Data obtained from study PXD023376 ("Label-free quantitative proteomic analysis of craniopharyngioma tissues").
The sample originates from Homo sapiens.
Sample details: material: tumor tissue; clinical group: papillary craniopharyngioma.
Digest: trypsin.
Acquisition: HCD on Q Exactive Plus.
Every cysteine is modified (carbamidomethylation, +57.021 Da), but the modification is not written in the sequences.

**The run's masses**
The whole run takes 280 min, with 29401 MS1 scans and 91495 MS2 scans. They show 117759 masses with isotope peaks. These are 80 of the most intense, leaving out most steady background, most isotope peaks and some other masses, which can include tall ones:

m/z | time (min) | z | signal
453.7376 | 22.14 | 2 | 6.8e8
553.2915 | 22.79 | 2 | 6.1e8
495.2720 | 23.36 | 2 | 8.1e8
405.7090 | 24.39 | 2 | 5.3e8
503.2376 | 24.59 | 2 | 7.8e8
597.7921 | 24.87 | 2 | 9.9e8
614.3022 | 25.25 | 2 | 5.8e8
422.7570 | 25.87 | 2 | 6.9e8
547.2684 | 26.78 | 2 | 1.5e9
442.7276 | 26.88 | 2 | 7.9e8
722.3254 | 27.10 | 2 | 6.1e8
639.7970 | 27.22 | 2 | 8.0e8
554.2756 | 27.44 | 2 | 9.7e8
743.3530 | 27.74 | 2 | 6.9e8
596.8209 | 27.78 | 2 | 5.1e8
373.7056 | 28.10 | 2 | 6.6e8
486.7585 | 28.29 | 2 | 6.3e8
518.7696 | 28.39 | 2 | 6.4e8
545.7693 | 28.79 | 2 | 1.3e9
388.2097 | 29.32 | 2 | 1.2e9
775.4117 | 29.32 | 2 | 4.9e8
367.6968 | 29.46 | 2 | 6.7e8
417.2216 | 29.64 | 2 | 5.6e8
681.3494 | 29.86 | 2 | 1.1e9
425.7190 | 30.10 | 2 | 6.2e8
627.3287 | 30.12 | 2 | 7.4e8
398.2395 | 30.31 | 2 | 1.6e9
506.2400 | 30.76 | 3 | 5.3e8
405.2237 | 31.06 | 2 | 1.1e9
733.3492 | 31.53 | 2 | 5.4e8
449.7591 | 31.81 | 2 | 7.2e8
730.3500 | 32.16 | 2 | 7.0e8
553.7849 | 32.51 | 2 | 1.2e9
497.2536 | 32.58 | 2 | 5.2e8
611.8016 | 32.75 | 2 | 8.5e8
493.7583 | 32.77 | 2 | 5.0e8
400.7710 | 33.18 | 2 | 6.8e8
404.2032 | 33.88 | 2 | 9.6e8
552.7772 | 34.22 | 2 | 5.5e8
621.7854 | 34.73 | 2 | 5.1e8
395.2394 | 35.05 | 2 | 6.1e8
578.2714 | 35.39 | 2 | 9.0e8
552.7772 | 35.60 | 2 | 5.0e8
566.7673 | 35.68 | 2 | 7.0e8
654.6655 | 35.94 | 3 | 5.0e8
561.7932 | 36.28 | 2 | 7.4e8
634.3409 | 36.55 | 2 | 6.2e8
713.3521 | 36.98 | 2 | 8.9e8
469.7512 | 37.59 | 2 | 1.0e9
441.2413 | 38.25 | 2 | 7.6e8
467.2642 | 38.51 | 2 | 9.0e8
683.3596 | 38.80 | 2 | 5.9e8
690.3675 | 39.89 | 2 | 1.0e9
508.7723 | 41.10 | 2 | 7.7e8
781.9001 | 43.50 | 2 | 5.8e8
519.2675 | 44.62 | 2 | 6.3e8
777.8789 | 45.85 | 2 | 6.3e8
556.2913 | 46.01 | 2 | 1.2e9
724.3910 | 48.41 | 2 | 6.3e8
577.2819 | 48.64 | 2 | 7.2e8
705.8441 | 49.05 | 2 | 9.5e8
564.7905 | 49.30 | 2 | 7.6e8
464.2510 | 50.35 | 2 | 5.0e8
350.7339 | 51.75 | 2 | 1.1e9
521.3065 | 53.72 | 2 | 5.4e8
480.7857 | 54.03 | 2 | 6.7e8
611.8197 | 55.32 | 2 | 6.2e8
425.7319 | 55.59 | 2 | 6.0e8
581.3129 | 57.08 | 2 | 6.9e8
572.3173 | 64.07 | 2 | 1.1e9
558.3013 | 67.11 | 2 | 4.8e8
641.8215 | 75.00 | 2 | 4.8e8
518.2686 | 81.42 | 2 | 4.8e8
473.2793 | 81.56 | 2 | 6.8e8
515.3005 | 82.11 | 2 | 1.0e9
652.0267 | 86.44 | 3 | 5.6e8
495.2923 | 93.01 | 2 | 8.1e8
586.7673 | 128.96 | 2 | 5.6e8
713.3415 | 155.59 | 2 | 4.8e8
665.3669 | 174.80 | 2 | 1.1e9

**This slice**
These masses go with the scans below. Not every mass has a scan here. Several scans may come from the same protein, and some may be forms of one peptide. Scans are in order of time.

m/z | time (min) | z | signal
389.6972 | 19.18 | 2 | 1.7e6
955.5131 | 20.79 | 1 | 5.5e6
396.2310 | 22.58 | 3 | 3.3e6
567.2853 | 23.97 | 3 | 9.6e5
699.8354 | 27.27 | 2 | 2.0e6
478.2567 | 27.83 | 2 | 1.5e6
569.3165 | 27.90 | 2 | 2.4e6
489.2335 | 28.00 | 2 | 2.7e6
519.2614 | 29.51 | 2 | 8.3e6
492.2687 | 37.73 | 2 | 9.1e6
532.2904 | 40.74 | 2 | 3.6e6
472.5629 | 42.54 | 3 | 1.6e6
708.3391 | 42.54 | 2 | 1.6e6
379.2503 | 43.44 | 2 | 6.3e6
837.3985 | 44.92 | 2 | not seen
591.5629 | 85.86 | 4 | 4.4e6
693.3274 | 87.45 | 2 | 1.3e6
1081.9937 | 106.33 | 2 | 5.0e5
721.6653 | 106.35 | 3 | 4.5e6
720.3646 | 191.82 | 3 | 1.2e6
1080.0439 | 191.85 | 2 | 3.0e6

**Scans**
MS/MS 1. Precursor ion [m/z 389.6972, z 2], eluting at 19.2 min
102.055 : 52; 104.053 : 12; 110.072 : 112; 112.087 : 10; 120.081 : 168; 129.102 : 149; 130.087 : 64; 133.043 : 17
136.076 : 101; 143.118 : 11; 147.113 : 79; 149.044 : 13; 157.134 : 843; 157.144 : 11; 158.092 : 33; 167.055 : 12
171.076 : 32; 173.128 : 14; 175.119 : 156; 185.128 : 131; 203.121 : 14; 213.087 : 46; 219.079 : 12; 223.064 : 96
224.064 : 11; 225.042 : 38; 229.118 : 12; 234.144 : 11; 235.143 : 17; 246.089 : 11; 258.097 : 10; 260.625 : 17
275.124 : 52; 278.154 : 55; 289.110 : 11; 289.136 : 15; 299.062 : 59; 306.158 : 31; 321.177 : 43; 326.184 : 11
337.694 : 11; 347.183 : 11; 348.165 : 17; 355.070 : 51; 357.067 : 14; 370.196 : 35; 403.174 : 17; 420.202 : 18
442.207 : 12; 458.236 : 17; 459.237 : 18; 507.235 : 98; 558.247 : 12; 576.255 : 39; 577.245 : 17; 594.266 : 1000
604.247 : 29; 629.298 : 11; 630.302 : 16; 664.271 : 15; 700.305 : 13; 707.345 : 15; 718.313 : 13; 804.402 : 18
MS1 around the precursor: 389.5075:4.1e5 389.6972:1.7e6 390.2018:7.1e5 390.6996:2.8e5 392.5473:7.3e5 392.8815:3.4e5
Candidate peptides:
  AISSNMR [0.99]
Interpreted peaks:
102.055 : 52 (none); 104.053 : 12 (imm M); 110.072 : 112 (none); 112.087 : 10 (imm R-NH3); 120.081 : 168 (none); 129.102 : 149 (none); 130.087 : 64 (none); 133.043 : 17 (none)
136.076 : 101 (none); 143.118 : 11 (none); 147.113 : 79 (none); 149.044 : 13 (none); 157.134 : 843 (a2+); 157.144 : 11 (none); 158.092 : 33 (y1-NH3+); 167.055 : 12 (none)
171.076 : 32 (none); 173.128 : 14 (none); 175.119 : 156 (y1+); 185.128 : 131 (b2+); 203.121 : 14 (none); 213.087 : 46 (none); 219.079 : 12 (none); 223.064 : 96 (none)
224.064 : 11 (none); 225.042 : 38 (none); 229.118 : 12 (none); 234.144 : 11 (none); 235.143 : 17 (none); 246.089 : 11 (NM internal); 258.097 : 10 (none); 260.625 : 17 (none)
275.124 : 52 (none); 278.154 : 55 (none); 289.110 : 11 (none); 289.136 : 15 (y2-NH3+); 299.062 : 59 (none); 306.158 : 31 (y2+); 321.177 : 43 (none); 326.184 : 11 (none)
337.694 : 11 (none); 347.183 : 11 (none); 348.165 : 17 (none); 355.070 : 51 (none); 357.067 : 14 (none); 370.196 : 35 (none); 403.174 : 17 (y3-NH3+); 420.202 : 18 (y3+)
442.207 : 12 (none); 458.236 : 17 (none); 459.237 : 18 (none); 507.235 : 98 (y4+); 558.247 : 12 (none); 576.255 : 39 (y5-H2O+); 577.245 : 17 (y5-NH3+); 594.266 : 1000 (y5+)
604.247 : 29 (none); 629.298 : 11 (none); 630.302 : 16 (none); 664.271 : 15 (none); 700.305 : 13 (none); 707.345 : 15 (y6+); 718.313 : 13 (none); 804.402 : 18 (none)

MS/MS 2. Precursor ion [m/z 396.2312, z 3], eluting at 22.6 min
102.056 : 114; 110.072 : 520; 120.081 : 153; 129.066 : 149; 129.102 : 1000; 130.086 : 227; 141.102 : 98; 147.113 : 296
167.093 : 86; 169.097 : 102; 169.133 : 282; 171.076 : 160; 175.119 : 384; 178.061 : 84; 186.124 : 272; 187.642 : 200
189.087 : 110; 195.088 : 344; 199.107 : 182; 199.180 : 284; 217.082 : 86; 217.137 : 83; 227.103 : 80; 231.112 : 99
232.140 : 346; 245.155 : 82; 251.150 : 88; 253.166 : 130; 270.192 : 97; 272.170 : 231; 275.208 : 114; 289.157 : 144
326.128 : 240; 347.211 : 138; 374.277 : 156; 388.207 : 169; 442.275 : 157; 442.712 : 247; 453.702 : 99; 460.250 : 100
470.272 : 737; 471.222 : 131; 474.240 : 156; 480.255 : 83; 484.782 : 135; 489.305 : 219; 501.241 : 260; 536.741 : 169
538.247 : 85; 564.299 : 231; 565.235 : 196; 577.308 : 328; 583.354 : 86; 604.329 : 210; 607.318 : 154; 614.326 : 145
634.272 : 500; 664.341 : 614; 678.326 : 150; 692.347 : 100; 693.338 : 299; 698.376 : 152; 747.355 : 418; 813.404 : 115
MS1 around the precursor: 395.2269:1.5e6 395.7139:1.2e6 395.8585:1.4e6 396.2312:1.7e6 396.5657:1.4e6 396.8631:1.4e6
Candidate peptides:
  LRAEIDN[+0.9840]VKK [0.99]
Interpreted peaks:
102.056 : 114 (imm E); 110.072 : 520 (none); 120.081 : 153 (none); 129.066 : 149 (none); 129.102 : 1000 (y1-H2O+); 130.086 : 227 (y1-NH3+); 141.102 : 98 (none); 147.113 : 296 (y1+)
167.093 : 86 (none); 169.097 : 102 (none); 169.133 : 282 (none); 171.076 : 160 (none); 175.119 : 384 (none); 178.061 : 84 (none); 186.124 : 272 (none); 187.642 : 200 (y3++)
189.087 : 110 (none); 195.088 : 344 (none); 199.107 : 182 (none); 199.180 : 284 (none); 217.082 : 86 (none); 217.137 : 83 (none); 227.103 : 80 (none); 231.112 : 99 (none)
232.140 : 346 (none); 245.155 : 82 (y4++); 251.150 : 88 (none); 253.166 : 130 (b2-NH3+); 270.192 : 97 (b2+); 272.170 : 231 (none); 275.208 : 114 (y2+); 289.157 : 144 (none)
326.128 : 240 (none); 347.211 : 138 (none); 374.277 : 156 (y3+); 388.207 : 169 (none); 442.275 : 157 (a4+); 442.712 : 247 (none); 453.702 : 99 (none); 460.250 : 100 (none)
470.272 : 737 (b4+); 471.222 : 131 (none); 474.240 : 156 (none); 480.255 : 83 (none); 484.782 : 135 (none); 489.305 : 219 (y4+); 501.241 : 260 (none); 536.741 : 169 (none)
538.247 : 85 (none); 564.299 : 231 (none); 565.235 : 196 (none); 577.308 : 328 (none); 583.354 : 86 (b5+); 604.329 : 210 (y5+); 607.318 : 154 (none); 614.326 : 145 (none)
634.272 : 500 (none); 664.341 : 614 (none); 678.326 : 150 (none); 692.347 : 100 (none); 693.338 : 299 (none); 698.376 : 152 (b6+); 747.355 : 418 (none); 813.404 : 115 (b7+)

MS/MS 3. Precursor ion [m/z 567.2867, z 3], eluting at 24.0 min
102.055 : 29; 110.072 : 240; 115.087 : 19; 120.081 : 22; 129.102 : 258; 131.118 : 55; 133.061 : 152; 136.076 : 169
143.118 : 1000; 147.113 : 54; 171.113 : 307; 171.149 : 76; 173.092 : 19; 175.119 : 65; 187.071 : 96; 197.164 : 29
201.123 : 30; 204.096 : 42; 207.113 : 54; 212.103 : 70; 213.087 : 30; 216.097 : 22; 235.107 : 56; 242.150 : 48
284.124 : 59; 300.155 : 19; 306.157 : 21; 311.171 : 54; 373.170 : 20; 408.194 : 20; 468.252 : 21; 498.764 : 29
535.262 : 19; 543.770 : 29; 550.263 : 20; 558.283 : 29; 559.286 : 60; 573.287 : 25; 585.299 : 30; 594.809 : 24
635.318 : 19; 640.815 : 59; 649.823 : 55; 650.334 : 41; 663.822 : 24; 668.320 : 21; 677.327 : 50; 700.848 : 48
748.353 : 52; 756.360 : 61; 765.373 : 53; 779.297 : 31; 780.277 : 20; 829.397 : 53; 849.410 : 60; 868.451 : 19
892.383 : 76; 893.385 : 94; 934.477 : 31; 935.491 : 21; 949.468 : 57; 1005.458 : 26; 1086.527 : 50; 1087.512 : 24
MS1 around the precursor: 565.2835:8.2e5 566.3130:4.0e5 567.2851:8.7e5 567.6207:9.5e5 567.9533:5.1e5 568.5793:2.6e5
Candidate peptides:
  AVETAAAHGSKPNVYAN [0.99]
Interpreted peaks:
102.055 : 29 (imm E); 110.072 : 240 (imm H); 115.087 : 19 (none); 120.081 : 22 (none); 129.102 : 258 (none); 131.118 : 55 (none); 133.061 : 152 (y1+); 136.076 : 169 (imm Y)
143.118 : 1000 (a2+); 147.113 : 54 (none); 171.113 : 307 (b2+); 171.149 : 76 (none); 173.092 : 19 (TA internal); 175.119 : 65 (none); 187.071 : 96 (y2-NH3+); 197.164 : 29 (none)
201.123 : 30 (none); 204.096 : 42 (y2+); 207.113 : 54 (YA-CO internal); 212.103 : 70 (PN internal); 213.087 : 30 (none); 216.097 : 22 (none); 235.107 : 56 (YA internal); 242.150 : 48 (none)
284.124 : 59 (none); 300.155 : 19 (b3+); 306.157 : 21 (none); 311.171 : 54 (PNV internal); 373.170 : 20 (ETAA internal); 408.194 : 20 (none); 468.252 : 21 (none); 498.764 : 29 (none)
535.262 : 19 (y10-NH3++); 543.770 : 29 (y10++); 550.263 : 20 (none); 558.283 : 29 (none); 559.286 : 60 (none); 573.287 : 25 (none); 585.299 : 30 (none); 594.809 : 24 (none)
635.318 : 19 (none); 640.815 : 59 (none); 649.823 : 55 (none); 650.334 : 41 (y13++); 663.822 : 24 (none); 668.320 : 21 (none); 677.327 : 50 (y6+); 700.848 : 48 (y14++)
748.353 : 52 (none); 756.360 : 61 (y15-H2O++); 765.373 : 53 (y15++); 779.297 : 31 (none); 780.277 : 20 (none); 829.397 : 53 (none); 849.410 : 60 (none); 868.451 : 19 (none)
892.383 : 76 (none); 893.385 : 94 (none); 934.477 : 31 (none); 935.491 : 21 (none); 949.468 : 57 (y9+); 1005.458 : 26 (none); 1086.527 : 50 (y10+); 1087.512 : 24 (none)

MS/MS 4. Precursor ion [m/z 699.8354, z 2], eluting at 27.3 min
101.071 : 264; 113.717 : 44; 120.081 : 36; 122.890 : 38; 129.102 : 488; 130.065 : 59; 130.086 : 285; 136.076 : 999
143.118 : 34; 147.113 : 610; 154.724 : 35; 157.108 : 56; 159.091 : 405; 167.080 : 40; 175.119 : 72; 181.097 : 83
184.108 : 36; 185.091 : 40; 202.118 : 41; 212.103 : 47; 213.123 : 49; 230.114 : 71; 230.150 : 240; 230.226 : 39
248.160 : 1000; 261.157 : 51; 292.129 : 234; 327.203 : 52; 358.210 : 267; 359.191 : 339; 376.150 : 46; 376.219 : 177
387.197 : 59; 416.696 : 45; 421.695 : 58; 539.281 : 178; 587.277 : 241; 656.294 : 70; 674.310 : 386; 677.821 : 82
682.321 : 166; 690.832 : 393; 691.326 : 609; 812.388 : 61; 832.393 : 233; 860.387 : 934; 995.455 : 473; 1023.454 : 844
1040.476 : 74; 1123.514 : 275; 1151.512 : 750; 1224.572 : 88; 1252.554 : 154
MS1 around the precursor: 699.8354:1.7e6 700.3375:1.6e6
Candidate peptides:
  RTEAESWYQTK [0.99]
Interpreted peaks:
101.071 : 264 (imm Q); 113.717 : 44 (none); 120.081 : 36 (none); 122.890 : 38 (none); 129.102 : 488 (y1-H2O+); 130.065 : 59 (none); 130.086 : 285 (y1-NH3+); 136.076 : 999 (imm Y)
143.118 : 34 (none); 147.113 : 610 (y1+); 154.724 : 35 (none); 157.108 : 56 (none); 159.091 : 405 (imm W); 167.080 : 40 (none); 175.119 : 72 (none); 181.097 : 83 (none)
184.108 : 36 (none); 185.091 : 40 (none); 202.118 : 41 (QT-CO internal); 212.103 : 47 (QT-H2O internal); 213.123 : 49 (none); 230.114 : 71 (QT internal); 230.150 : 240 (y2-H2O+); 230.226 : 39 (none)
248.160 : 1000 (y2+); 261.157 : 51 (none); 292.129 : 234 (YQ internal); 327.203 : 52 (none); 358.210 : 267 (y3-H2O+); 359.191 : 339 (y3-NH3+); 376.150 : 46 (none); 376.219 : 177 (y3+)
387.197 : 59 (b3+); 416.696 : 45 (none); 421.695 : 58 (b7-H2O++); 539.281 : 178 (y4+); 587.277 : 241 (b5+); 656.294 : 70 (b6-H2O+); 674.310 : 386 (b6+); 677.821 : 82 (none)
682.321 : 166 (none); 690.832 : 393 (precursor-H2O++); 691.326 : 609 (precursor-NH3++); 812.388 : 61 (y6+); 832.393 : 233 (a7+); 860.387 : 934 (b7+); 995.455 : 473 (a8+); 1023.454 : 844 (b8+)
1040.476 : 74 (none); 1123.514 : 275 (y9-H2O+); 1151.512 : 750 (b9+); 1224.572 : 88 (none); 1252.554 : 154 (b10+)

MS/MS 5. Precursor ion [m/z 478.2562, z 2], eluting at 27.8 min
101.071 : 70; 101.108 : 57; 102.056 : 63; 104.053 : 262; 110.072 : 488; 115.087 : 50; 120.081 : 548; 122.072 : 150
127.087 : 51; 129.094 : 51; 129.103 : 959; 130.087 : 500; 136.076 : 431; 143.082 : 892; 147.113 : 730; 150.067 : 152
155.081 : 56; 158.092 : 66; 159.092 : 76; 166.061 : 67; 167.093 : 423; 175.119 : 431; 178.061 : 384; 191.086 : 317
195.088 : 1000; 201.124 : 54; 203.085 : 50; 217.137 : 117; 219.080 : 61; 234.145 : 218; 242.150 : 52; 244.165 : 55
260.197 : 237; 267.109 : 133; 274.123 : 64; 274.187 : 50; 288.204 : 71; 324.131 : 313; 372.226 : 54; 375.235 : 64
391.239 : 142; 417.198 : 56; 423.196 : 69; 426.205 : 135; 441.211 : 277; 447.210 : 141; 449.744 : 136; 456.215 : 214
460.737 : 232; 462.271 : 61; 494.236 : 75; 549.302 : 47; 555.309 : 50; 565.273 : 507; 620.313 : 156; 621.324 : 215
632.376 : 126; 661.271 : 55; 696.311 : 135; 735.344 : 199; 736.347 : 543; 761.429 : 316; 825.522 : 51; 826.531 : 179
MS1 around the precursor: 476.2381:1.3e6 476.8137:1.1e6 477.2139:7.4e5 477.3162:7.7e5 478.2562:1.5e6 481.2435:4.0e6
Candidate peptides:
  GHEVAAMLK [0.99]
Interpreted peaks:
101.071 : 70 (none); 101.108 : 57 (imm K); 102.056 : 63 (imm E); 104.053 : 262 (imm M); 110.072 : 488 (imm H); 115.087 : 50 (none); 120.081 : 548 (none); 122.072 : 150 (none)
127.087 : 51 (none); 129.094 : 51 (none); 129.103 : 959 (y1-H2O+); 130.087 : 500 (y1-NH3+); 136.076 : 431 (none); 143.082 : 892 (none); 147.113 : 730 (y1+); 150.067 : 152 (none)
155.081 : 56 (none); 158.092 : 66 (none); 159.092 : 76 (none); 166.061 : 67 (none); 167.093 : 423 (a2+); 175.119 : 431 (none); 178.061 : 384 (none); 191.086 : 317 (none)
195.088 : 1000 (b2+); 201.124 : 54 (none); 203.085 : 50 (none); 217.137 : 117 (none); 219.080 : 61 (none); 234.145 : 218 (none); 242.150 : 52 (VAA internal); 244.165 : 55 (none)
260.197 : 237 (y2+); 267.109 : 133 (none); 274.123 : 64 (AAM internal); 274.187 : 50 (none); 288.204 : 71 (none); 324.131 : 313 (b3+); 372.226 : 54 (none); 375.235 : 64 (none)
391.239 : 142 (y3+); 417.198 : 56 (none); 423.196 : 69 (b4+); 426.205 : 135 (none); 441.211 : 277 (none); 447.210 : 141 (none); 449.744 : 136 (y8++); 456.215 : 214 (none)
460.737 : 232 (none); 462.271 : 61 (y4+); 494.236 : 75 (b5+); 549.302 : 47 (none); 555.309 : 50 (none); 565.273 : 507 (b6+); 620.313 : 156 (none); 621.324 : 215 (none)
632.376 : 126 (y6+); 661.271 : 55 (none); 696.311 : 135 (b7+); 735.344 : 199 (none); 736.347 : 543 (none); 761.429 : 316 (y7+); 825.522 : 51 (none); 826.531 : 179 (none)

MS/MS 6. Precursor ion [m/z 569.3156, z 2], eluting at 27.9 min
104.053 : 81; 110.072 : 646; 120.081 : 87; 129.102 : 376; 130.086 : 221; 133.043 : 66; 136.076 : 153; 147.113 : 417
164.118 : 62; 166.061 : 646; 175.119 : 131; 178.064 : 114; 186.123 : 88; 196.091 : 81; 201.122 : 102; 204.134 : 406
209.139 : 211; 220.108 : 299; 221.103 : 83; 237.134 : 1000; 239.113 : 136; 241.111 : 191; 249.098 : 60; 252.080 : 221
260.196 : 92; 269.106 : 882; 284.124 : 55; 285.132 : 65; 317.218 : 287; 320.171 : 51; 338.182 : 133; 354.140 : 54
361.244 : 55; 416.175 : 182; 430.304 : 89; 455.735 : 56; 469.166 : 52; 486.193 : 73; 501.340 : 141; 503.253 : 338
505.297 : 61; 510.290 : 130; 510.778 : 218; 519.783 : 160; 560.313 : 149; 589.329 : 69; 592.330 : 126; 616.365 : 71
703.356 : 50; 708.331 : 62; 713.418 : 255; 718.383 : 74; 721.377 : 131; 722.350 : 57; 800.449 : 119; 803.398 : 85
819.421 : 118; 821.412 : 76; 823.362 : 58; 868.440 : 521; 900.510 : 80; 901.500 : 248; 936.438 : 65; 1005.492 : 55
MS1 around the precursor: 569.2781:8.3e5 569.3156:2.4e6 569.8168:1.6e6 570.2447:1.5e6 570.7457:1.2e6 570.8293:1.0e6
Candidate peptides:
  VHTSPN[+0.9840]AIIGK [0.99]
Interpreted peaks:
104.053 : 81 (none); 110.072 : 646 (imm H); 120.081 : 87 (none); 129.102 : 376 (y1-H2O+); 130.086 : 221 (y1-NH3+); 133.043 : 66 (none); 136.076 : 153 (none); 147.113 : 417 (y1+)
164.118 : 62 (none); 166.061 : 646 (none); 175.119 : 131 (none); 178.064 : 114 (none); 186.123 : 88 (y2-H2O+); 196.091 : 81 (none); 201.122 : 102 (none); 204.134 : 406 (y2+)
209.139 : 211 (a2+); 220.108 : 299 (none); 221.103 : 83 (HT-H2O internal); 237.134 : 1000 (b2+); 239.113 : 136 (HT internal); 241.111 : 191 (none); 249.098 : 60 (none); 252.080 : 221 (none)
260.196 : 92 (none); 269.106 : 882 (none); 284.124 : 55 (PN[+0.9840]A internal); 285.132 : 65 (none); 317.218 : 287 (y3+); 320.171 : 51 (b3-H2O+); 338.182 : 133 (b3+); 354.140 : 54 (none)
361.244 : 55 (none); 416.175 : 182 (none); 430.304 : 89 (y4+); 455.735 : 56 (none); 469.166 : 52 (none); 486.193 : 73 (none); 501.340 : 141 (y5+); 503.253 : 338 (none)
505.297 : 61 (none); 510.290 : 130 (PN[+0.9840]AII internal); 510.778 : 218 (y10-H2O++); 519.783 : 160 (y10++); 560.313 : 149 (precursor-H2O++); 589.329 : 69 (none); 592.330 : 126 (none); 616.365 : 71 (y6+)
703.356 : 50 (none); 708.331 : 62 (b7+); 713.418 : 255 (y7+); 718.383 : 74 (none); 721.377 : 131 (none); 722.350 : 57 (none); 800.449 : 119 (y8+); 803.398 : 85 (b8-H2O+)
819.421 : 118 (none); 821.412 : 76 (b8+); 823.362 : 58 (none); 868.440 : 521 (none); 900.510 : 80 (none); 901.500 : 248 (y9+); 936.438 : 65 (none); 1005.492 : 55 (none)

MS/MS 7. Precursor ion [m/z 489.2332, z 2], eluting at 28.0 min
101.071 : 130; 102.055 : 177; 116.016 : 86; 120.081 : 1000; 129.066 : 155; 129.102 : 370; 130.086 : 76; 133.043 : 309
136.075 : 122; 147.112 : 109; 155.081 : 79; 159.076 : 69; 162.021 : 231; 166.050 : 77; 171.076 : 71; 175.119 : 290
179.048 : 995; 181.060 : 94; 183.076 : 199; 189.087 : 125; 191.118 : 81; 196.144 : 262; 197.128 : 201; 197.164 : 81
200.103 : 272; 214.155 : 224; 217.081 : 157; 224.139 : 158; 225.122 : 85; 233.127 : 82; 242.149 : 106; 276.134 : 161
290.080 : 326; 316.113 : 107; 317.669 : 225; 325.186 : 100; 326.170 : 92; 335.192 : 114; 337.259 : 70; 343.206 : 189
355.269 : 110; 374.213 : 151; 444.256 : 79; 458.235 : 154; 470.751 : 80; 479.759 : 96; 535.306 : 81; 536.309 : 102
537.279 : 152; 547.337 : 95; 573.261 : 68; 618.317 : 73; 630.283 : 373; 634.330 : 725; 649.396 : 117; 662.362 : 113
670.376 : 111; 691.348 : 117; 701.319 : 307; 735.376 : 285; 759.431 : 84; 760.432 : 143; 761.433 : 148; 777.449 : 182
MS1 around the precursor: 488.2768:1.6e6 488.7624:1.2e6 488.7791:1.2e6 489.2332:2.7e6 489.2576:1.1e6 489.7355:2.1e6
Candidate peptides:
  KLLEGEEC [0.55]
Interpreted peaks:
101.071 : 130 (none); 102.055 : 177 (imm E); 116.016 : 86 (none); 120.081 : 1000 (none); 129.066 : 155 (none); 129.102 : 370 (none); 130.086 : 76 (none); 133.043 : 309 (imm C(cam))
136.075 : 122 (none); 147.112 : 109 (none); 155.081 : 79 (none); 159.076 : 69 (none); 162.021 : 231 (none); 166.050 : 77 (none); 171.076 : 71 (none); 175.119 : 290 (none)
179.048 : 995 (y1+); 181.060 : 94 (none); 183.076 : 199 (none); 189.087 : 125 (none); 191.118 : 81 (none); 196.144 : 262 (none); 197.128 : 201 (none); 197.164 : 81 (none)
200.103 : 272 (none); 214.155 : 224 (none); 217.081 : 157 (none); 224.139 : 158 (none); 225.122 : 85 (none); 233.127 : 82 (none); 242.149 : 106 (none); 276.134 : 161 (none)
290.080 : 326 (y2-H2O+); 316.113 : 107 (none); 317.669 : 225 (none); 325.186 : 100 (none); 326.170 : 92 (none); 335.192 : 114 (none); 337.259 : 70 (b3-H2O+); 343.206 : 189 (none)
355.269 : 110 (b3+); 374.213 : 151 (none); 444.256 : 79 (none); 458.235 : 154 (none); 470.751 : 80 (none); 479.759 : 96 (none); 535.306 : 81 (none); 536.309 : 102 (none)
537.279 : 152 (none); 547.337 : 95 (none); 573.261 : 68 (none); 618.317 : 73 (none); 630.283 : 373 (none); 634.330 : 725 (none); 649.396 : 117 (none); 662.362 : 113 (none)
670.376 : 111 (b6+); 691.348 : 117 (none); 701.319 : 307 (none); 735.376 : 285 (none); 759.431 : 84 (none); 760.432 : 143 (none); 761.433 : 148 (none); 777.449 : 182 (none)

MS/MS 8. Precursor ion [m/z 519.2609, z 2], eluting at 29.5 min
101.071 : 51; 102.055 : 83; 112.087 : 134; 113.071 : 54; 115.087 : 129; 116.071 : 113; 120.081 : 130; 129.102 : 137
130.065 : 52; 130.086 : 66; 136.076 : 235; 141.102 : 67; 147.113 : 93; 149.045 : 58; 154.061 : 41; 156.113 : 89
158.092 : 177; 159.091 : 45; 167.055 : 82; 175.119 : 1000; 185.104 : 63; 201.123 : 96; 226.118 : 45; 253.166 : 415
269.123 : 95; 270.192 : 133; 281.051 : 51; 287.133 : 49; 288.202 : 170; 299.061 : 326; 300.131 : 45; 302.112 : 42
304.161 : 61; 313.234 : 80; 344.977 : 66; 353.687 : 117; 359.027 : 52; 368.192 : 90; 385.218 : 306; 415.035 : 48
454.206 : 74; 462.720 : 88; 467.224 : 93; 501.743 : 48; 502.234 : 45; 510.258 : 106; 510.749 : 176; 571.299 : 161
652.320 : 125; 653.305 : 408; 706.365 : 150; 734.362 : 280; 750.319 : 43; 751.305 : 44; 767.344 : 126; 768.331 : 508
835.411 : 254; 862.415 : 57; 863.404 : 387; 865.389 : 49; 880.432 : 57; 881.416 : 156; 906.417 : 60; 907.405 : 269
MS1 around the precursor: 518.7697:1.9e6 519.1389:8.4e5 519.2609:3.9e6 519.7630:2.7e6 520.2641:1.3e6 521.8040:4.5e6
Candidate peptides:
  KAANWYER [0.98]
Interpreted peaks:
101.071 : 51 (none); 102.055 : 83 (imm E); 112.087 : 134 (imm R-NH3); 113.071 : 54 (none); 115.087 : 129 (none); 116.071 : 113 (none); 120.081 : 130 (none); 129.102 : 137 (none)
130.065 : 52 (none); 130.086 : 66 (none); 136.076 : 235 (imm Y); 141.102 : 67 (none); 147.113 : 93 (none); 149.045 : 58 (none); 154.061 : 41 (none); 156.113 : 89 (none)
158.092 : 177 (y1-NH3+); 159.091 : 45 (imm W); 167.055 : 82 (none); 175.119 : 1000 (y1+); 185.104 : 63 (none); 201.123 : 96 (none); 226.118 : 45 (none); 253.166 : 415 (b3-H2O+)
269.123 : 95 (none); 270.192 : 133 (none); 281.051 : 51 (none); 287.133 : 49 (y2-NH3+); 288.202 : 170 (none); 299.061 : 326 (none); 300.131 : 45 (none); 302.112 : 42 (none)
304.161 : 61 (y2+); 313.234 : 80 (none); 344.977 : 66 (none); 353.687 : 117 (none); 359.027 : 52 (none); 368.192 : 90 (b4-NH3+); 385.218 : 306 (b4+); 415.035 : 48 (none)
454.206 : 74 (none); 462.720 : 88 (none); 467.224 : 93 (y3+); 501.743 : 48 (none); 502.234 : 45 (none); 510.258 : 106 (precursor-H2O++); 510.749 : 176 (precursor-NH3++); 571.299 : 161 (b5+)
652.320 : 125 (none); 653.305 : 408 (y4+); 706.365 : 150 (a6+); 734.362 : 280 (b6+); 750.319 : 43 (y5-NH3+); 751.305 : 44 (none); 767.344 : 126 (y5+); 768.331 : 508 (none)
835.411 : 254 (a7+); 862.415 : 57 (none); 863.404 : 387 (b7+); 865.389 : 49 (none); 880.432 : 57 (none); 881.416 : 156 (none); 906.417 : 60 (none); 907.405 : 269 (none)

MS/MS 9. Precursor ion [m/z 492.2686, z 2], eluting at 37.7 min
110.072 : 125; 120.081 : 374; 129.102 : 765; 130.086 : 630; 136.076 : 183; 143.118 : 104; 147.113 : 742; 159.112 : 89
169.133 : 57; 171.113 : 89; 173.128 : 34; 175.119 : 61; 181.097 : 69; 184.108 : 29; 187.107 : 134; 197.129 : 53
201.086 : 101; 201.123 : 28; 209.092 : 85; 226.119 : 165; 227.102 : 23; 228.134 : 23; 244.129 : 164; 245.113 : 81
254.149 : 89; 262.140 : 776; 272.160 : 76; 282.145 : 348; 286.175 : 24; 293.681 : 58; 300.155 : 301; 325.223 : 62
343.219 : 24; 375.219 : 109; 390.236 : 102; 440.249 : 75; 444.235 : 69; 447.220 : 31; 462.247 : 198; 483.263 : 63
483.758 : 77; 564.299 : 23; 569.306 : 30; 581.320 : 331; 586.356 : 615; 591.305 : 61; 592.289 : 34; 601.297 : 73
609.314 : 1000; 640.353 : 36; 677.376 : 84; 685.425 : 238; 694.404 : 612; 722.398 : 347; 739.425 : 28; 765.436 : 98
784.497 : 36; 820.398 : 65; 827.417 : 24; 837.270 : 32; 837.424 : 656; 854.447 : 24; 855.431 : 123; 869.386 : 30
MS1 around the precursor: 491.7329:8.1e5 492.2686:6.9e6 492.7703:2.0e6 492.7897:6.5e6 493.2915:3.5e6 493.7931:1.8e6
Candidate peptides:
  RHVESIDK [0.99]
Interpreted peaks:
110.072 : 125 (imm H); 120.081 : 374 (none); 129.102 : 765 (y1-H2O+); 130.086 : 630 (y1-NH3+); 136.076 : 183 (none); 143.118 : 104 (none); 147.113 : 742 (y1+); 159.112 : 89 (none)
169.133 : 57 (none); 171.113 : 89 (none); 173.128 : 34 (SI-CO internal); 175.119 : 61 (none); 181.097 : 69 (none); 184.108 : 29 (none); 187.107 : 134 (none); 197.129 : 53 (none)
201.086 : 101 (none); 201.123 : 28 (SI internal); 209.092 : 85 (none); 226.119 : 165 (none); 227.102 : 23 (none); 228.134 : 23 (none); 244.129 : 164 (y2-H2O+); 245.113 : 81 (y2-NH3+)
254.149 : 89 (none); 262.140 : 776 (y2+); 272.160 : 76 (none); 282.145 : 348 (none); 286.175 : 24 (none); 293.681 : 58 (none); 300.155 : 301 (none); 325.223 : 62 (none)
343.219 : 24 (none); 375.219 : 109 (y3+); 390.236 : 102 (none); 440.249 : 75 (none); 444.235 : 69 (none); 447.220 : 31 (none); 462.247 : 198 (y4+); 483.263 : 63 (precursor-H2O++)
483.758 : 77 (precursor-NH3++); 564.299 : 23 (none); 569.306 : 30 (none); 581.320 : 331 (none); 586.356 : 615 (none); 591.305 : 61 (y5+); 592.289 : 34 (b5-NH3+); 601.297 : 73 (none)
609.314 : 1000 (b5+); 640.353 : 36 (none); 677.376 : 84 (none); 685.425 : 238 (none); 694.404 : 612 (a6+); 722.398 : 347 (b6+); 739.425 : 28 (none); 765.436 : 98 (none)
784.497 : 36 (none); 820.398 : 65 (b7-NH3+); 827.417 : 24 (y7+); 837.270 : 32 (none); 837.424 : 656 (b7+); 854.447 : 24 (none); 855.431 : 123 (none); 869.386 : 30 (none)

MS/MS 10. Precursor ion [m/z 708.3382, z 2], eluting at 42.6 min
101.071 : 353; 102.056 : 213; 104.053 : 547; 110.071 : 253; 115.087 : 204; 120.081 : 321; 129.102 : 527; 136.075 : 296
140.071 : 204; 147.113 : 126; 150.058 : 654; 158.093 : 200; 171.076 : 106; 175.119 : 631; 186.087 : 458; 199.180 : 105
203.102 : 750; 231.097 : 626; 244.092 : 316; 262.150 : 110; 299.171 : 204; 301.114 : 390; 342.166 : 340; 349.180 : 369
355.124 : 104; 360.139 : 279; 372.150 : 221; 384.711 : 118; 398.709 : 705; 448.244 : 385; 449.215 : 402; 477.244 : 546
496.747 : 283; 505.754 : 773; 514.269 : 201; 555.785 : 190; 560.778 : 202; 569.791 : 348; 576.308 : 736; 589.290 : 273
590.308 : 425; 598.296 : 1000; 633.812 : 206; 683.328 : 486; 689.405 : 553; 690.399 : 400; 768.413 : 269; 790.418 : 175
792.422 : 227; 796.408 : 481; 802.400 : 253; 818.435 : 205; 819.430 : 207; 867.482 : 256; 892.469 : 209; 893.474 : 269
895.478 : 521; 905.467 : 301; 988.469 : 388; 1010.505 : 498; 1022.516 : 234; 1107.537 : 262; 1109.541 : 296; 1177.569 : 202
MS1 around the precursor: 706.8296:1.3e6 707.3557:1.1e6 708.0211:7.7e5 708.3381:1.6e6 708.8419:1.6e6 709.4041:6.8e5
Candidate peptides:
  EYRPHLVDQGAM [0.99]
Interpreted peaks:
101.071 : 353 (imm Q); 102.056 : 213 (a1+); 104.053 : 547 (imm M); 110.071 : 253 (imm H); 115.087 : 204 (none); 120.081 : 321 (none); 129.102 : 527 (none); 136.075 : 296 (imm Y)
140.071 : 204 (none); 147.113 : 126 (none); 150.058 : 654 (y1+); 158.093 : 200 (none); 171.076 : 106 (none); 175.119 : 631 (none); 186.087 : 458 (none); 199.180 : 105 (none)
203.102 : 750 (none); 231.097 : 626 (none); 244.092 : 316 (none); 262.150 : 110 (none); 299.171 : 204 (none); 301.114 : 390 (DQG internal); 342.166 : 340 (none); 349.180 : 369 (none)
355.124 : 104 (none); 360.139 : 279 (none); 372.150 : 221 (DQGA internal); 384.711 : 118 (none); 398.709 : 705 (b6++); 448.244 : 385 (b7++); 449.215 : 402 (b3+); 477.244 : 546 (none)
496.747 : 283 (b8-H2O++); 505.754 : 773 (b8++); 514.269 : 201 (none); 555.785 : 190 (none); 560.778 : 202 (b9-H2O++); 569.791 : 348 (b9++); 576.308 : 736 (none); 589.290 : 273 (b10-H2O++)
590.308 : 425 (none); 598.296 : 1000 (b10++); 633.812 : 206 (b11++); 683.328 : 486 (b5+); 689.405 : 553 (none); 690.399 : 400 (none); 768.413 : 269 (a6+); 790.418 : 175 (none)
792.422 : 227 (none); 796.408 : 481 (b6+); 802.400 : 253 (none); 818.435 : 205 (none); 819.430 : 207 (none); 867.482 : 256 (a7+); 892.469 : 209 (none); 893.474 : 269 (none)
895.478 : 521 (b7+); 905.467 : 301 (none); 988.469 : 388 (none); 1010.505 : 498 (b8+); 1022.516 : 234 (none); 1107.537 : 262 (none); 1109.541 : 296 (none); 1177.569 : 202 (b10-H2O+)

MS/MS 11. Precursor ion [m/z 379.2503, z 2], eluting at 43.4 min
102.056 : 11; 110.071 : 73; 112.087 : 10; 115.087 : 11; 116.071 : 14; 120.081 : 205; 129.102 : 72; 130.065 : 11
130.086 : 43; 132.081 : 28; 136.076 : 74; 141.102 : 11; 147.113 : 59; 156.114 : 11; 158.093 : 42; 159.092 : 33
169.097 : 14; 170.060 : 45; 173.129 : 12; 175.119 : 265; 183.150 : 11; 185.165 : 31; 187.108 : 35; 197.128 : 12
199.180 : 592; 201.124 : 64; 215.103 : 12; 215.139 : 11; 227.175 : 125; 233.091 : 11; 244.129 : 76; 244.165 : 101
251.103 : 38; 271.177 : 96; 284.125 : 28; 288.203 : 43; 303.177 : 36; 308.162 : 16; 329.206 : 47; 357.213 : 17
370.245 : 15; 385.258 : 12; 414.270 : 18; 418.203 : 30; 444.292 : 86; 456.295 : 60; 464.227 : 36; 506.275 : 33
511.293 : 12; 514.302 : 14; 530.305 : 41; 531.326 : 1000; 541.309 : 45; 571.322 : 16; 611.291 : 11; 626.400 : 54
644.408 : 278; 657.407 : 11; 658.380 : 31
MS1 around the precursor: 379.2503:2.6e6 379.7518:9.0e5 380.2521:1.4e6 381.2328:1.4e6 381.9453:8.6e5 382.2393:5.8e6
Candidate peptides:
  ILSGVIR [0.99]
Interpreted peaks:
102.056 : 11 (none); 110.071 : 73 (none); 112.087 : 10 (imm R-NH3); 115.087 : 11 (none); 116.071 : 14 (none); 120.081 : 205 (none); 129.102 : 72 (none); 130.065 : 11 (none)
130.086 : 43 (none); 132.081 : 28 (none); 136.076 : 74 (none); 141.102 : 11 (none); 147.113 : 59 (none); 156.114 : 11 (none); 158.093 : 42 (y1-NH3+); 159.092 : 33 (none)
169.097 : 14 (none); 170.060 : 45 (none); 173.129 : 12 (LS-CO internal); 175.119 : 265 (y1+); 183.150 : 11 (none); 185.165 : 31 (none); 187.108 : 35 (none); 197.128 : 12 (none)
199.180 : 592 (a2+); 201.124 : 64 (LS internal); 215.103 : 12 (none); 215.139 : 11 (none); 227.175 : 125 (b2+); 233.091 : 11 (none); 244.129 : 76 (SGV internal); 244.165 : 101 (none)
251.103 : 38 (none); 271.177 : 96 (y2-NH3+); 284.125 : 28 (none); 288.203 : 43 (y2+); 303.177 : 36 (none); 308.162 : 16 (none); 329.206 : 47 (none); 357.213 : 17 (LSGV internal)
370.245 : 15 (precursor-H2O++); 385.258 : 12 (none); 414.270 : 18 (none); 418.203 : 30 (none); 444.292 : 86 (y4+); 456.295 : 60 (none); 464.227 : 36 (none); 506.275 : 33 (none)
511.293 : 12 (none); 514.302 : 14 (y5-NH3+); 530.305 : 41 (none); 531.326 : 1000 (y5+); 541.309 : 45 (none); 571.322 : 16 (none); 611.291 : 11 (none); 626.400 : 54 (y6-H2O+)
644.408 : 278 (y6+); 657.407 : 11 (none); 658.380 : 31 (none)

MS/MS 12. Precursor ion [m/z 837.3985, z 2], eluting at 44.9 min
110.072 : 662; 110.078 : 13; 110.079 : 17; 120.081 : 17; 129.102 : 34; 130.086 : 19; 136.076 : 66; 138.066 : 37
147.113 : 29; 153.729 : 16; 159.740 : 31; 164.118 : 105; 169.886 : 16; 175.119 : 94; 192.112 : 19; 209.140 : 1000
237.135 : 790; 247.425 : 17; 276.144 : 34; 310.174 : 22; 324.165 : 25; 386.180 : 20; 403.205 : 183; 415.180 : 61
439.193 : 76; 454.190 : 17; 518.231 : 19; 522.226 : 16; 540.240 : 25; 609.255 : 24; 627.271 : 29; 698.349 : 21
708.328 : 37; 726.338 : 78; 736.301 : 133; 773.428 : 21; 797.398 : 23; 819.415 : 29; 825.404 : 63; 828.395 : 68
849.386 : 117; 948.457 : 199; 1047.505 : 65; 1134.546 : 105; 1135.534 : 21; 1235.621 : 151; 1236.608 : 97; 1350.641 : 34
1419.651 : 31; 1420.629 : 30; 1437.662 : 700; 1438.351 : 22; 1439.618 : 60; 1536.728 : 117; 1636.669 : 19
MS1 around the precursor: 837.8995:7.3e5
Candidate peptides:
  HVSDTSVVLSMDNNR [0.99]
Interpreted peaks:
110.072 : 662 (imm H); 110.078 : 13 (none); 110.079 : 17 (none); 120.081 : 17 (none); 129.102 : 34 (none); 130.086 : 19 (none); 136.076 : 66 (none); 138.066 : 37 (none)
147.113 : 29 (none); 153.729 : 16 (none); 159.740 : 31 (none); 164.118 : 105 (none); 169.886 : 16 (none); 175.119 : 94 (y1+); 192.112 : 19 (none); 209.140 : 1000 (a2+)
237.135 : 790 (b2+); 247.425 : 17 (none); 276.144 : 34 (none); 310.174 : 22 (none); 324.165 : 25 (b3+); 386.180 : 20 (y3-NH3+); 403.205 : 183 (y3+); 415.180 : 61 (none)
439.193 : 76 (b4+); 454.190 : 17 (none); 518.231 : 19 (y4+); 522.226 : 16 (b5-H2O+); 540.240 : 25 (b5+); 609.255 : 24 (b6-H2O+); 627.271 : 29 (b6+); 698.349 : 21 (a7+)
708.328 : 37 (b7-H2O+); 726.338 : 78 (b7+); 736.301 : 133 (y6+); 773.428 : 21 (none); 797.398 : 23 (none); 819.415 : 29 (none); 825.404 : 63 (b8+); 828.395 : 68 (precursor-H2O++)
849.386 : 117 (y7+); 948.457 : 199 (y8+); 1047.505 : 65 (none); 1134.546 : 105 (y10+); 1135.534 : 21 (none); 1235.621 : 151 (none); 1236.608 : 97 (none); 1350.641 : 34 (y12+)
1419.651 : 31 (y13-H2O+); 1420.629 : 30 (y13-NH3+); 1437.662 : 700 (y13+); 1438.351 : 22 (none); 1439.618 : 60 (none); 1536.728 : 117 (y14+); 1636.669 : 19 (none)

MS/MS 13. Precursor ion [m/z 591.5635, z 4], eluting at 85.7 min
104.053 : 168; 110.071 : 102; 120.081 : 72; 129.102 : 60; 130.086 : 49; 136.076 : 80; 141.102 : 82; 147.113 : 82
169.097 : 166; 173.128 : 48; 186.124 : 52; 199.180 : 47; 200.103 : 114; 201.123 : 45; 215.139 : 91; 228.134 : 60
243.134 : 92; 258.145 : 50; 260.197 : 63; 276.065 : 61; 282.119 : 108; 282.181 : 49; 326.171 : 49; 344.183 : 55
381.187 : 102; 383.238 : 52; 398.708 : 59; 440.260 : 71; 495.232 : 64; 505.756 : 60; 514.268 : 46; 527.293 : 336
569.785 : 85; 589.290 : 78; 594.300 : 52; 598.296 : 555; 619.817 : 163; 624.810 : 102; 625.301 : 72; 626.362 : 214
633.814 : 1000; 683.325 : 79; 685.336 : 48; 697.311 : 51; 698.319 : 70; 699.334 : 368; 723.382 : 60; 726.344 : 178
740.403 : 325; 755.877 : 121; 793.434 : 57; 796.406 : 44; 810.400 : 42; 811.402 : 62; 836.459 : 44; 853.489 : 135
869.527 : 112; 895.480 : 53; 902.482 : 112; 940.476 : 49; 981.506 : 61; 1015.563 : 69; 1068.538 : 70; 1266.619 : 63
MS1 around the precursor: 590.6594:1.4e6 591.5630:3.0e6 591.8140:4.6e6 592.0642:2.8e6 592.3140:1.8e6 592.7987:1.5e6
Against scan 10, this peptide measures about 947.56 Da heavier. Recurring here: scan 10's b5+, b6+, b6++, b7+, b8++, b9++, b10++ and b11++.
Candidate peptides:
  EYRPHLVDQGAMLLNVSGHVK [0.99]
Interpreted peaks:
104.053 : 168 (imm M); 110.071 : 102 (imm H); 120.081 : 72 (none); 129.102 : 60 (y1-H2O+); 130.086 : 49 (y1-NH3+); 136.076 : 80 (imm Y); 141.102 : 82 (none); 147.113 : 82 (y1+)
169.097 : 166 (none); 173.128 : 48 (none); 186.124 : 52 (none); 199.180 : 47 (none); 200.103 : 114 (none); 201.123 : 45 (none); 215.139 : 91 (none); 228.134 : 60 (LN internal)
243.134 : 92 (none); 258.145 : 50 (none); 260.197 : 63 (none); 276.065 : 61 (none); 282.119 : 108 (SGH internal); 282.181 : 49 (none); 326.171 : 49 (none); 344.183 : 55 (none)
381.187 : 102 (VSGH internal); 383.238 : 52 (y3+); 398.708 : 59 (b6++); 440.260 : 71 (y4+); 495.232 : 64 (none); 505.756 : 60 (b8++); 514.268 : 46 (none); 527.293 : 336 (y5+)
569.785 : 85 (b9++); 589.290 : 78 (b10-H2O++); 594.300 : 52 (none); 598.296 : 555 (b10++); 619.817 : 163 (none); 624.810 : 102 (b11-H2O++); 625.301 : 72 (b11-NH3++); 626.362 : 214 (y6+)
633.814 : 1000 (b11++); 683.325 : 79 (b5+); 685.336 : 48 (none); 697.311 : 51 (none); 698.319 : 70 (none); 699.334 : 368 (b12++); 723.382 : 60 (y7-NH3+); 726.344 : 178 (none)
740.403 : 325 (y7+); 755.877 : 121 (b13++); 793.434 : 57 (none); 796.406 : 44 (b6+); 810.400 : 42 (none); 811.402 : 62 (none); 836.459 : 44 (y8-NH3+); 853.489 : 135 (y8+)
869.527 : 112 (none); 895.480 : 53 (b7+); 902.482 : 112 (none); 940.476 : 49 (none); 981.506 : 61 (none); 1015.563 : 69 (none); 1068.538 : 70 (none); 1266.619 : 63 (b11+)

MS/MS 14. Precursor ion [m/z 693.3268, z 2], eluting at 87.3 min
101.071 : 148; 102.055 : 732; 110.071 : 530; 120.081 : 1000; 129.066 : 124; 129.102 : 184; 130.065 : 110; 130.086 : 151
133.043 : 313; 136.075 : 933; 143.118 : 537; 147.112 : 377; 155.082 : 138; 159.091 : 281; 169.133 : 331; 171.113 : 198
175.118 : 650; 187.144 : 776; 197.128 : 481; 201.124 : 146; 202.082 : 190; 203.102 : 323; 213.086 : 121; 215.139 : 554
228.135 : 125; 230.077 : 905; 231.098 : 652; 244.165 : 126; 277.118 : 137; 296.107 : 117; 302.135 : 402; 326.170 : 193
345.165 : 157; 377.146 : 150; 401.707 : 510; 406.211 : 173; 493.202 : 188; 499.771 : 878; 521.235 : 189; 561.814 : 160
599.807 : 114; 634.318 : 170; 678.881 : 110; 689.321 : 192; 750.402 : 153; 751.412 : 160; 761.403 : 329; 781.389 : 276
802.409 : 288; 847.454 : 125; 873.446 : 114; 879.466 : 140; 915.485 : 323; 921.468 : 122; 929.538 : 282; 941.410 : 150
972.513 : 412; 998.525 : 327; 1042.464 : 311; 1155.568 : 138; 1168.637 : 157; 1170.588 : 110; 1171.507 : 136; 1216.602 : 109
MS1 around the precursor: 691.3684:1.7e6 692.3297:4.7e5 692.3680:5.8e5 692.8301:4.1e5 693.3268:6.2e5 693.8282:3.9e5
Candidate peptides:
  LTETCFLDCVK [0.99]
Interpreted peaks:
101.071 : 148 (none); 102.055 : 732 (imm E); 110.071 : 530 (none); 120.081 : 1000 (imm F); 129.066 : 124 (none); 129.102 : 184 (y1-H2O+); 130.065 : 110 (none); 130.086 : 151 (y1-NH3+)
133.043 : 313 (imm C(cam)); 136.075 : 933 (none); 143.118 : 537 (none); 147.112 : 377 (y1+); 155.082 : 138 (none); 159.091 : 281 (none); 169.133 : 331 (none); 171.113 : 198 (none)
175.118 : 650 (none); 187.144 : 776 (a2+); 197.128 : 481 (b2-H2O+); 201.124 : 146 (none); 202.082 : 190 (none); 203.102 : 323 (none); 213.086 : 121 (none); 215.139 : 554 (b2+)
228.135 : 125 (none); 230.077 : 905 (none); 231.098 : 652 (none); 244.165 : 126 (none); 277.118 : 137 (none); 296.107 : 117 (none); 302.135 : 402 (none); 326.170 : 193 (b3-H2O+)
345.165 : 157 (none); 377.146 : 150 (none); 401.707 : 510 (none); 406.211 : 173 (y3+); 493.202 : 188 (none); 499.771 : 878 (none); 521.235 : 189 (y4+); 561.814 : 160 (none)
599.807 : 114 (none); 634.318 : 170 (y5+); 678.881 : 110 (none); 689.321 : 192 (none); 750.402 : 153 (none); 751.412 : 160 (none); 761.403 : 329 (none); 781.389 : 276 (y6+)
802.409 : 288 (none); 847.454 : 125 (none); 873.446 : 114 (none); 879.466 : 140 (none); 915.485 : 323 (none); 921.468 : 122 (none); 929.538 : 282 (none); 941.410 : 150 (y7+)
972.513 : 412 (none); 998.525 : 327 (none); 1042.464 : 311 (y8+); 1155.568 : 138 (none); 1168.637 : 157 (none); 1170.588 : 110 (none); 1171.507 : 136 (y9+); 1216.602 : 109 (none)

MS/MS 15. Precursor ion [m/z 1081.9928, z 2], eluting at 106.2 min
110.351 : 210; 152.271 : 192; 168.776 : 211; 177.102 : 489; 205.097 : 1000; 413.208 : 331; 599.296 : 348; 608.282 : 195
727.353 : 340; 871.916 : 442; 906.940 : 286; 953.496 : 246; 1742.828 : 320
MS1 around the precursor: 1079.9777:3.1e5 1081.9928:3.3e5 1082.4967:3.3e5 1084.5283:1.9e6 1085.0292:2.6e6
Candidate peptides:
  GFESPSDNSSAMLLQWHEK [0.90]
Interpreted peaks:
110.351 : 210 (none); 152.271 : 192 (none); 168.776 : 211 (none); 177.102 : 489 (a2+); 205.097 : 1000 (b2+); 413.208 : 331 (y3+); 599.296 : 348 (y4+); 608.282 : 195 (none)
727.353 : 340 (y5+); 871.916 : 442 (y15++); 906.940 : 286 (none); 953.496 : 246 (none); 1742.828 : 320 (y15+)

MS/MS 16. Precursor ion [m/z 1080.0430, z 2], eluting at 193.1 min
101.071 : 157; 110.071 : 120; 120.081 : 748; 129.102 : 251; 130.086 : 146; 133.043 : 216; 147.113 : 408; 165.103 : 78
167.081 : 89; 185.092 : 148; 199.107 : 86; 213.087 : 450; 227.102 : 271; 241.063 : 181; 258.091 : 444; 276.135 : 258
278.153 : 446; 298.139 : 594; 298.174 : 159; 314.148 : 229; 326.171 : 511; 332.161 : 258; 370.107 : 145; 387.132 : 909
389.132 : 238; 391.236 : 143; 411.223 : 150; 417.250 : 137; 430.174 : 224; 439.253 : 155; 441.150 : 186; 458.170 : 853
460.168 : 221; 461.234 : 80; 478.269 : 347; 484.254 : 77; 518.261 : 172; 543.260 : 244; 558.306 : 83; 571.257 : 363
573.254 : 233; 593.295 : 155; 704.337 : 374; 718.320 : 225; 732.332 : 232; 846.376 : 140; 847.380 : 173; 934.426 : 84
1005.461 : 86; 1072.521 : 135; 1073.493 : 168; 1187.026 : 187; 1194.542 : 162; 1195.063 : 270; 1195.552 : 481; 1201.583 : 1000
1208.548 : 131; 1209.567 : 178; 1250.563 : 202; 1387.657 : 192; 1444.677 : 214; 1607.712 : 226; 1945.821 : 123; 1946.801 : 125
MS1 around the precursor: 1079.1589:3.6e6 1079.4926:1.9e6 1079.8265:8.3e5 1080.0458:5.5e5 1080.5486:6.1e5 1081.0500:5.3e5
Candidate peptides:
  LLPDIYGWPVATENWEQK [0.90]
Interpreted peaks:
101.071 : 157 (imm Q); 110.071 : 120 (none); 120.081 : 748 (none); 129.102 : 251 (y1-H2O+); 130.086 : 146 (y1-NH3+); 133.043 : 216 (none); 147.113 : 408 (y1+); 165.103 : 78 (none)
167.081 : 89 (none); 185.092 : 148 (none); 199.107 : 86 (none); 213.087 : 450 (none); 227.102 : 271 (none); 241.063 : 181 (none); 258.091 : 444 (none); 276.135 : 258 (none)
278.153 : 446 (none); 298.139 : 594 (none); 298.174 : 159 (none); 314.148 : 229 (none); 326.171 : 511 (none); 332.161 : 258 (none); 370.107 : 145 (none); 387.132 : 909 (none)
389.132 : 238 (none); 391.236 : 143 (none); 411.223 : 150 (none); 417.250 : 137 (none); 430.174 : 224 (none); 439.253 : 155 (b4+); 441.150 : 186 (none); 458.170 : 853 (none)
460.168 : 221 (none); 461.234 : 80 (none); 478.269 : 347 (none); 484.254 : 77 (none); 518.261 : 172 (none); 543.260 : 244 (none); 558.306 : 83 (none); 571.257 : 363 (none)
573.254 : 233 (none); 593.295 : 155 (none); 704.337 : 374 (y5+); 718.320 : 225 (none); 732.332 : 232 (none); 846.376 : 140 (none); 847.380 : 173 (none); 934.426 : 84 (y7+)
1005.461 : 86 (y8+); 1072.521 : 135 (none); 1073.493 : 168 (none); 1187.026 : 187 (none); 1194.542 : 162 (none); 1195.063 : 270 (none); 1195.552 : 481 (none); 1201.583 : 1000 (y10+)
1208.548 : 131 (none); 1209.567 : 178 (none); 1250.563 : 202 (none); 1387.657 : 192 (y11+); 1444.677 : 214 (y12+); 1607.712 : 226 (none); 1945.821 : 123 (none); 1946.801 : 125 (none)

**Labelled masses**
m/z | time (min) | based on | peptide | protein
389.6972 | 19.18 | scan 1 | AISSNMR | TGM1
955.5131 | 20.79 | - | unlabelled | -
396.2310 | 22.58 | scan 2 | LRAEIDN[+0.9840]VKK | KRT5 (or a close relative)
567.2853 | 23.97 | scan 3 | AVETAAAHGSKPNVYAN | TGM1
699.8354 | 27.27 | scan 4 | RTEAESWYQTK | KRT5 (or a close relative)
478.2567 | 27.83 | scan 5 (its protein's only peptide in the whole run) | GHEVAAMLK | KIAA0319L (rests on one peptide)
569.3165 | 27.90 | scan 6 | VHTSPN[+0.9840]AIIGK | TGM1
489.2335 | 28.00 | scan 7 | KLLEGEEC (uncertain) | KRT5 (or a close relative), if the peptide is right
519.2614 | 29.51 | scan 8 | KAANWYER | NDUFS3
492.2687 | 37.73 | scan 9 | RHVESIDK | LRRC1
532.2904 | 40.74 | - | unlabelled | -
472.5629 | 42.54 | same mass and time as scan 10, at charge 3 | EYRPHLVDQGAM | TGM1
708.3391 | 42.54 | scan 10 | EYRPHLVDQGAM | TGM1
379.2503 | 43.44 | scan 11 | ILSGVIR | STXBP2
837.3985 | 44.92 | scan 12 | HVSDTSVVLSMDNNR | KRT5 (or a close relative)
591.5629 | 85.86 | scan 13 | EYRPHLVDQGAMLLNVSGHVK | TGM1
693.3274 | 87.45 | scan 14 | LTETCFLDCVK | TIMM9
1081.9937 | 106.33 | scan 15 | GFESPSDNSSAMLLQWHEK | ARPC5
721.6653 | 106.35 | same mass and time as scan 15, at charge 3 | GFESPSDNSSAMLLQWHEK | ARPC5
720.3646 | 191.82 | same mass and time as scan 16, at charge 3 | LLPDIYGWPVATENWEQK | MME
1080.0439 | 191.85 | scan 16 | LLPDIYGWPVATENWEQK | MME

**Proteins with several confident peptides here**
- Scans 1, 3, 6, 10 and 13: 5 peptides of Protein-glutamine gamma-glutamyltransferase K (TGM1, P22735). These scans cover residues 209-219, 531-537, 556-572 and 654-674 of its 817 residues.
- Scans 2, 4 and 12: 3 peptides of Keratin, type II cytoskeletal 5 (KRT5, P13647). These scans cover residues 317-331, 354-364 and 396-405 of its 590 residues. 1 of the peptides could also come from a close relative. Scan 7 may belong here too.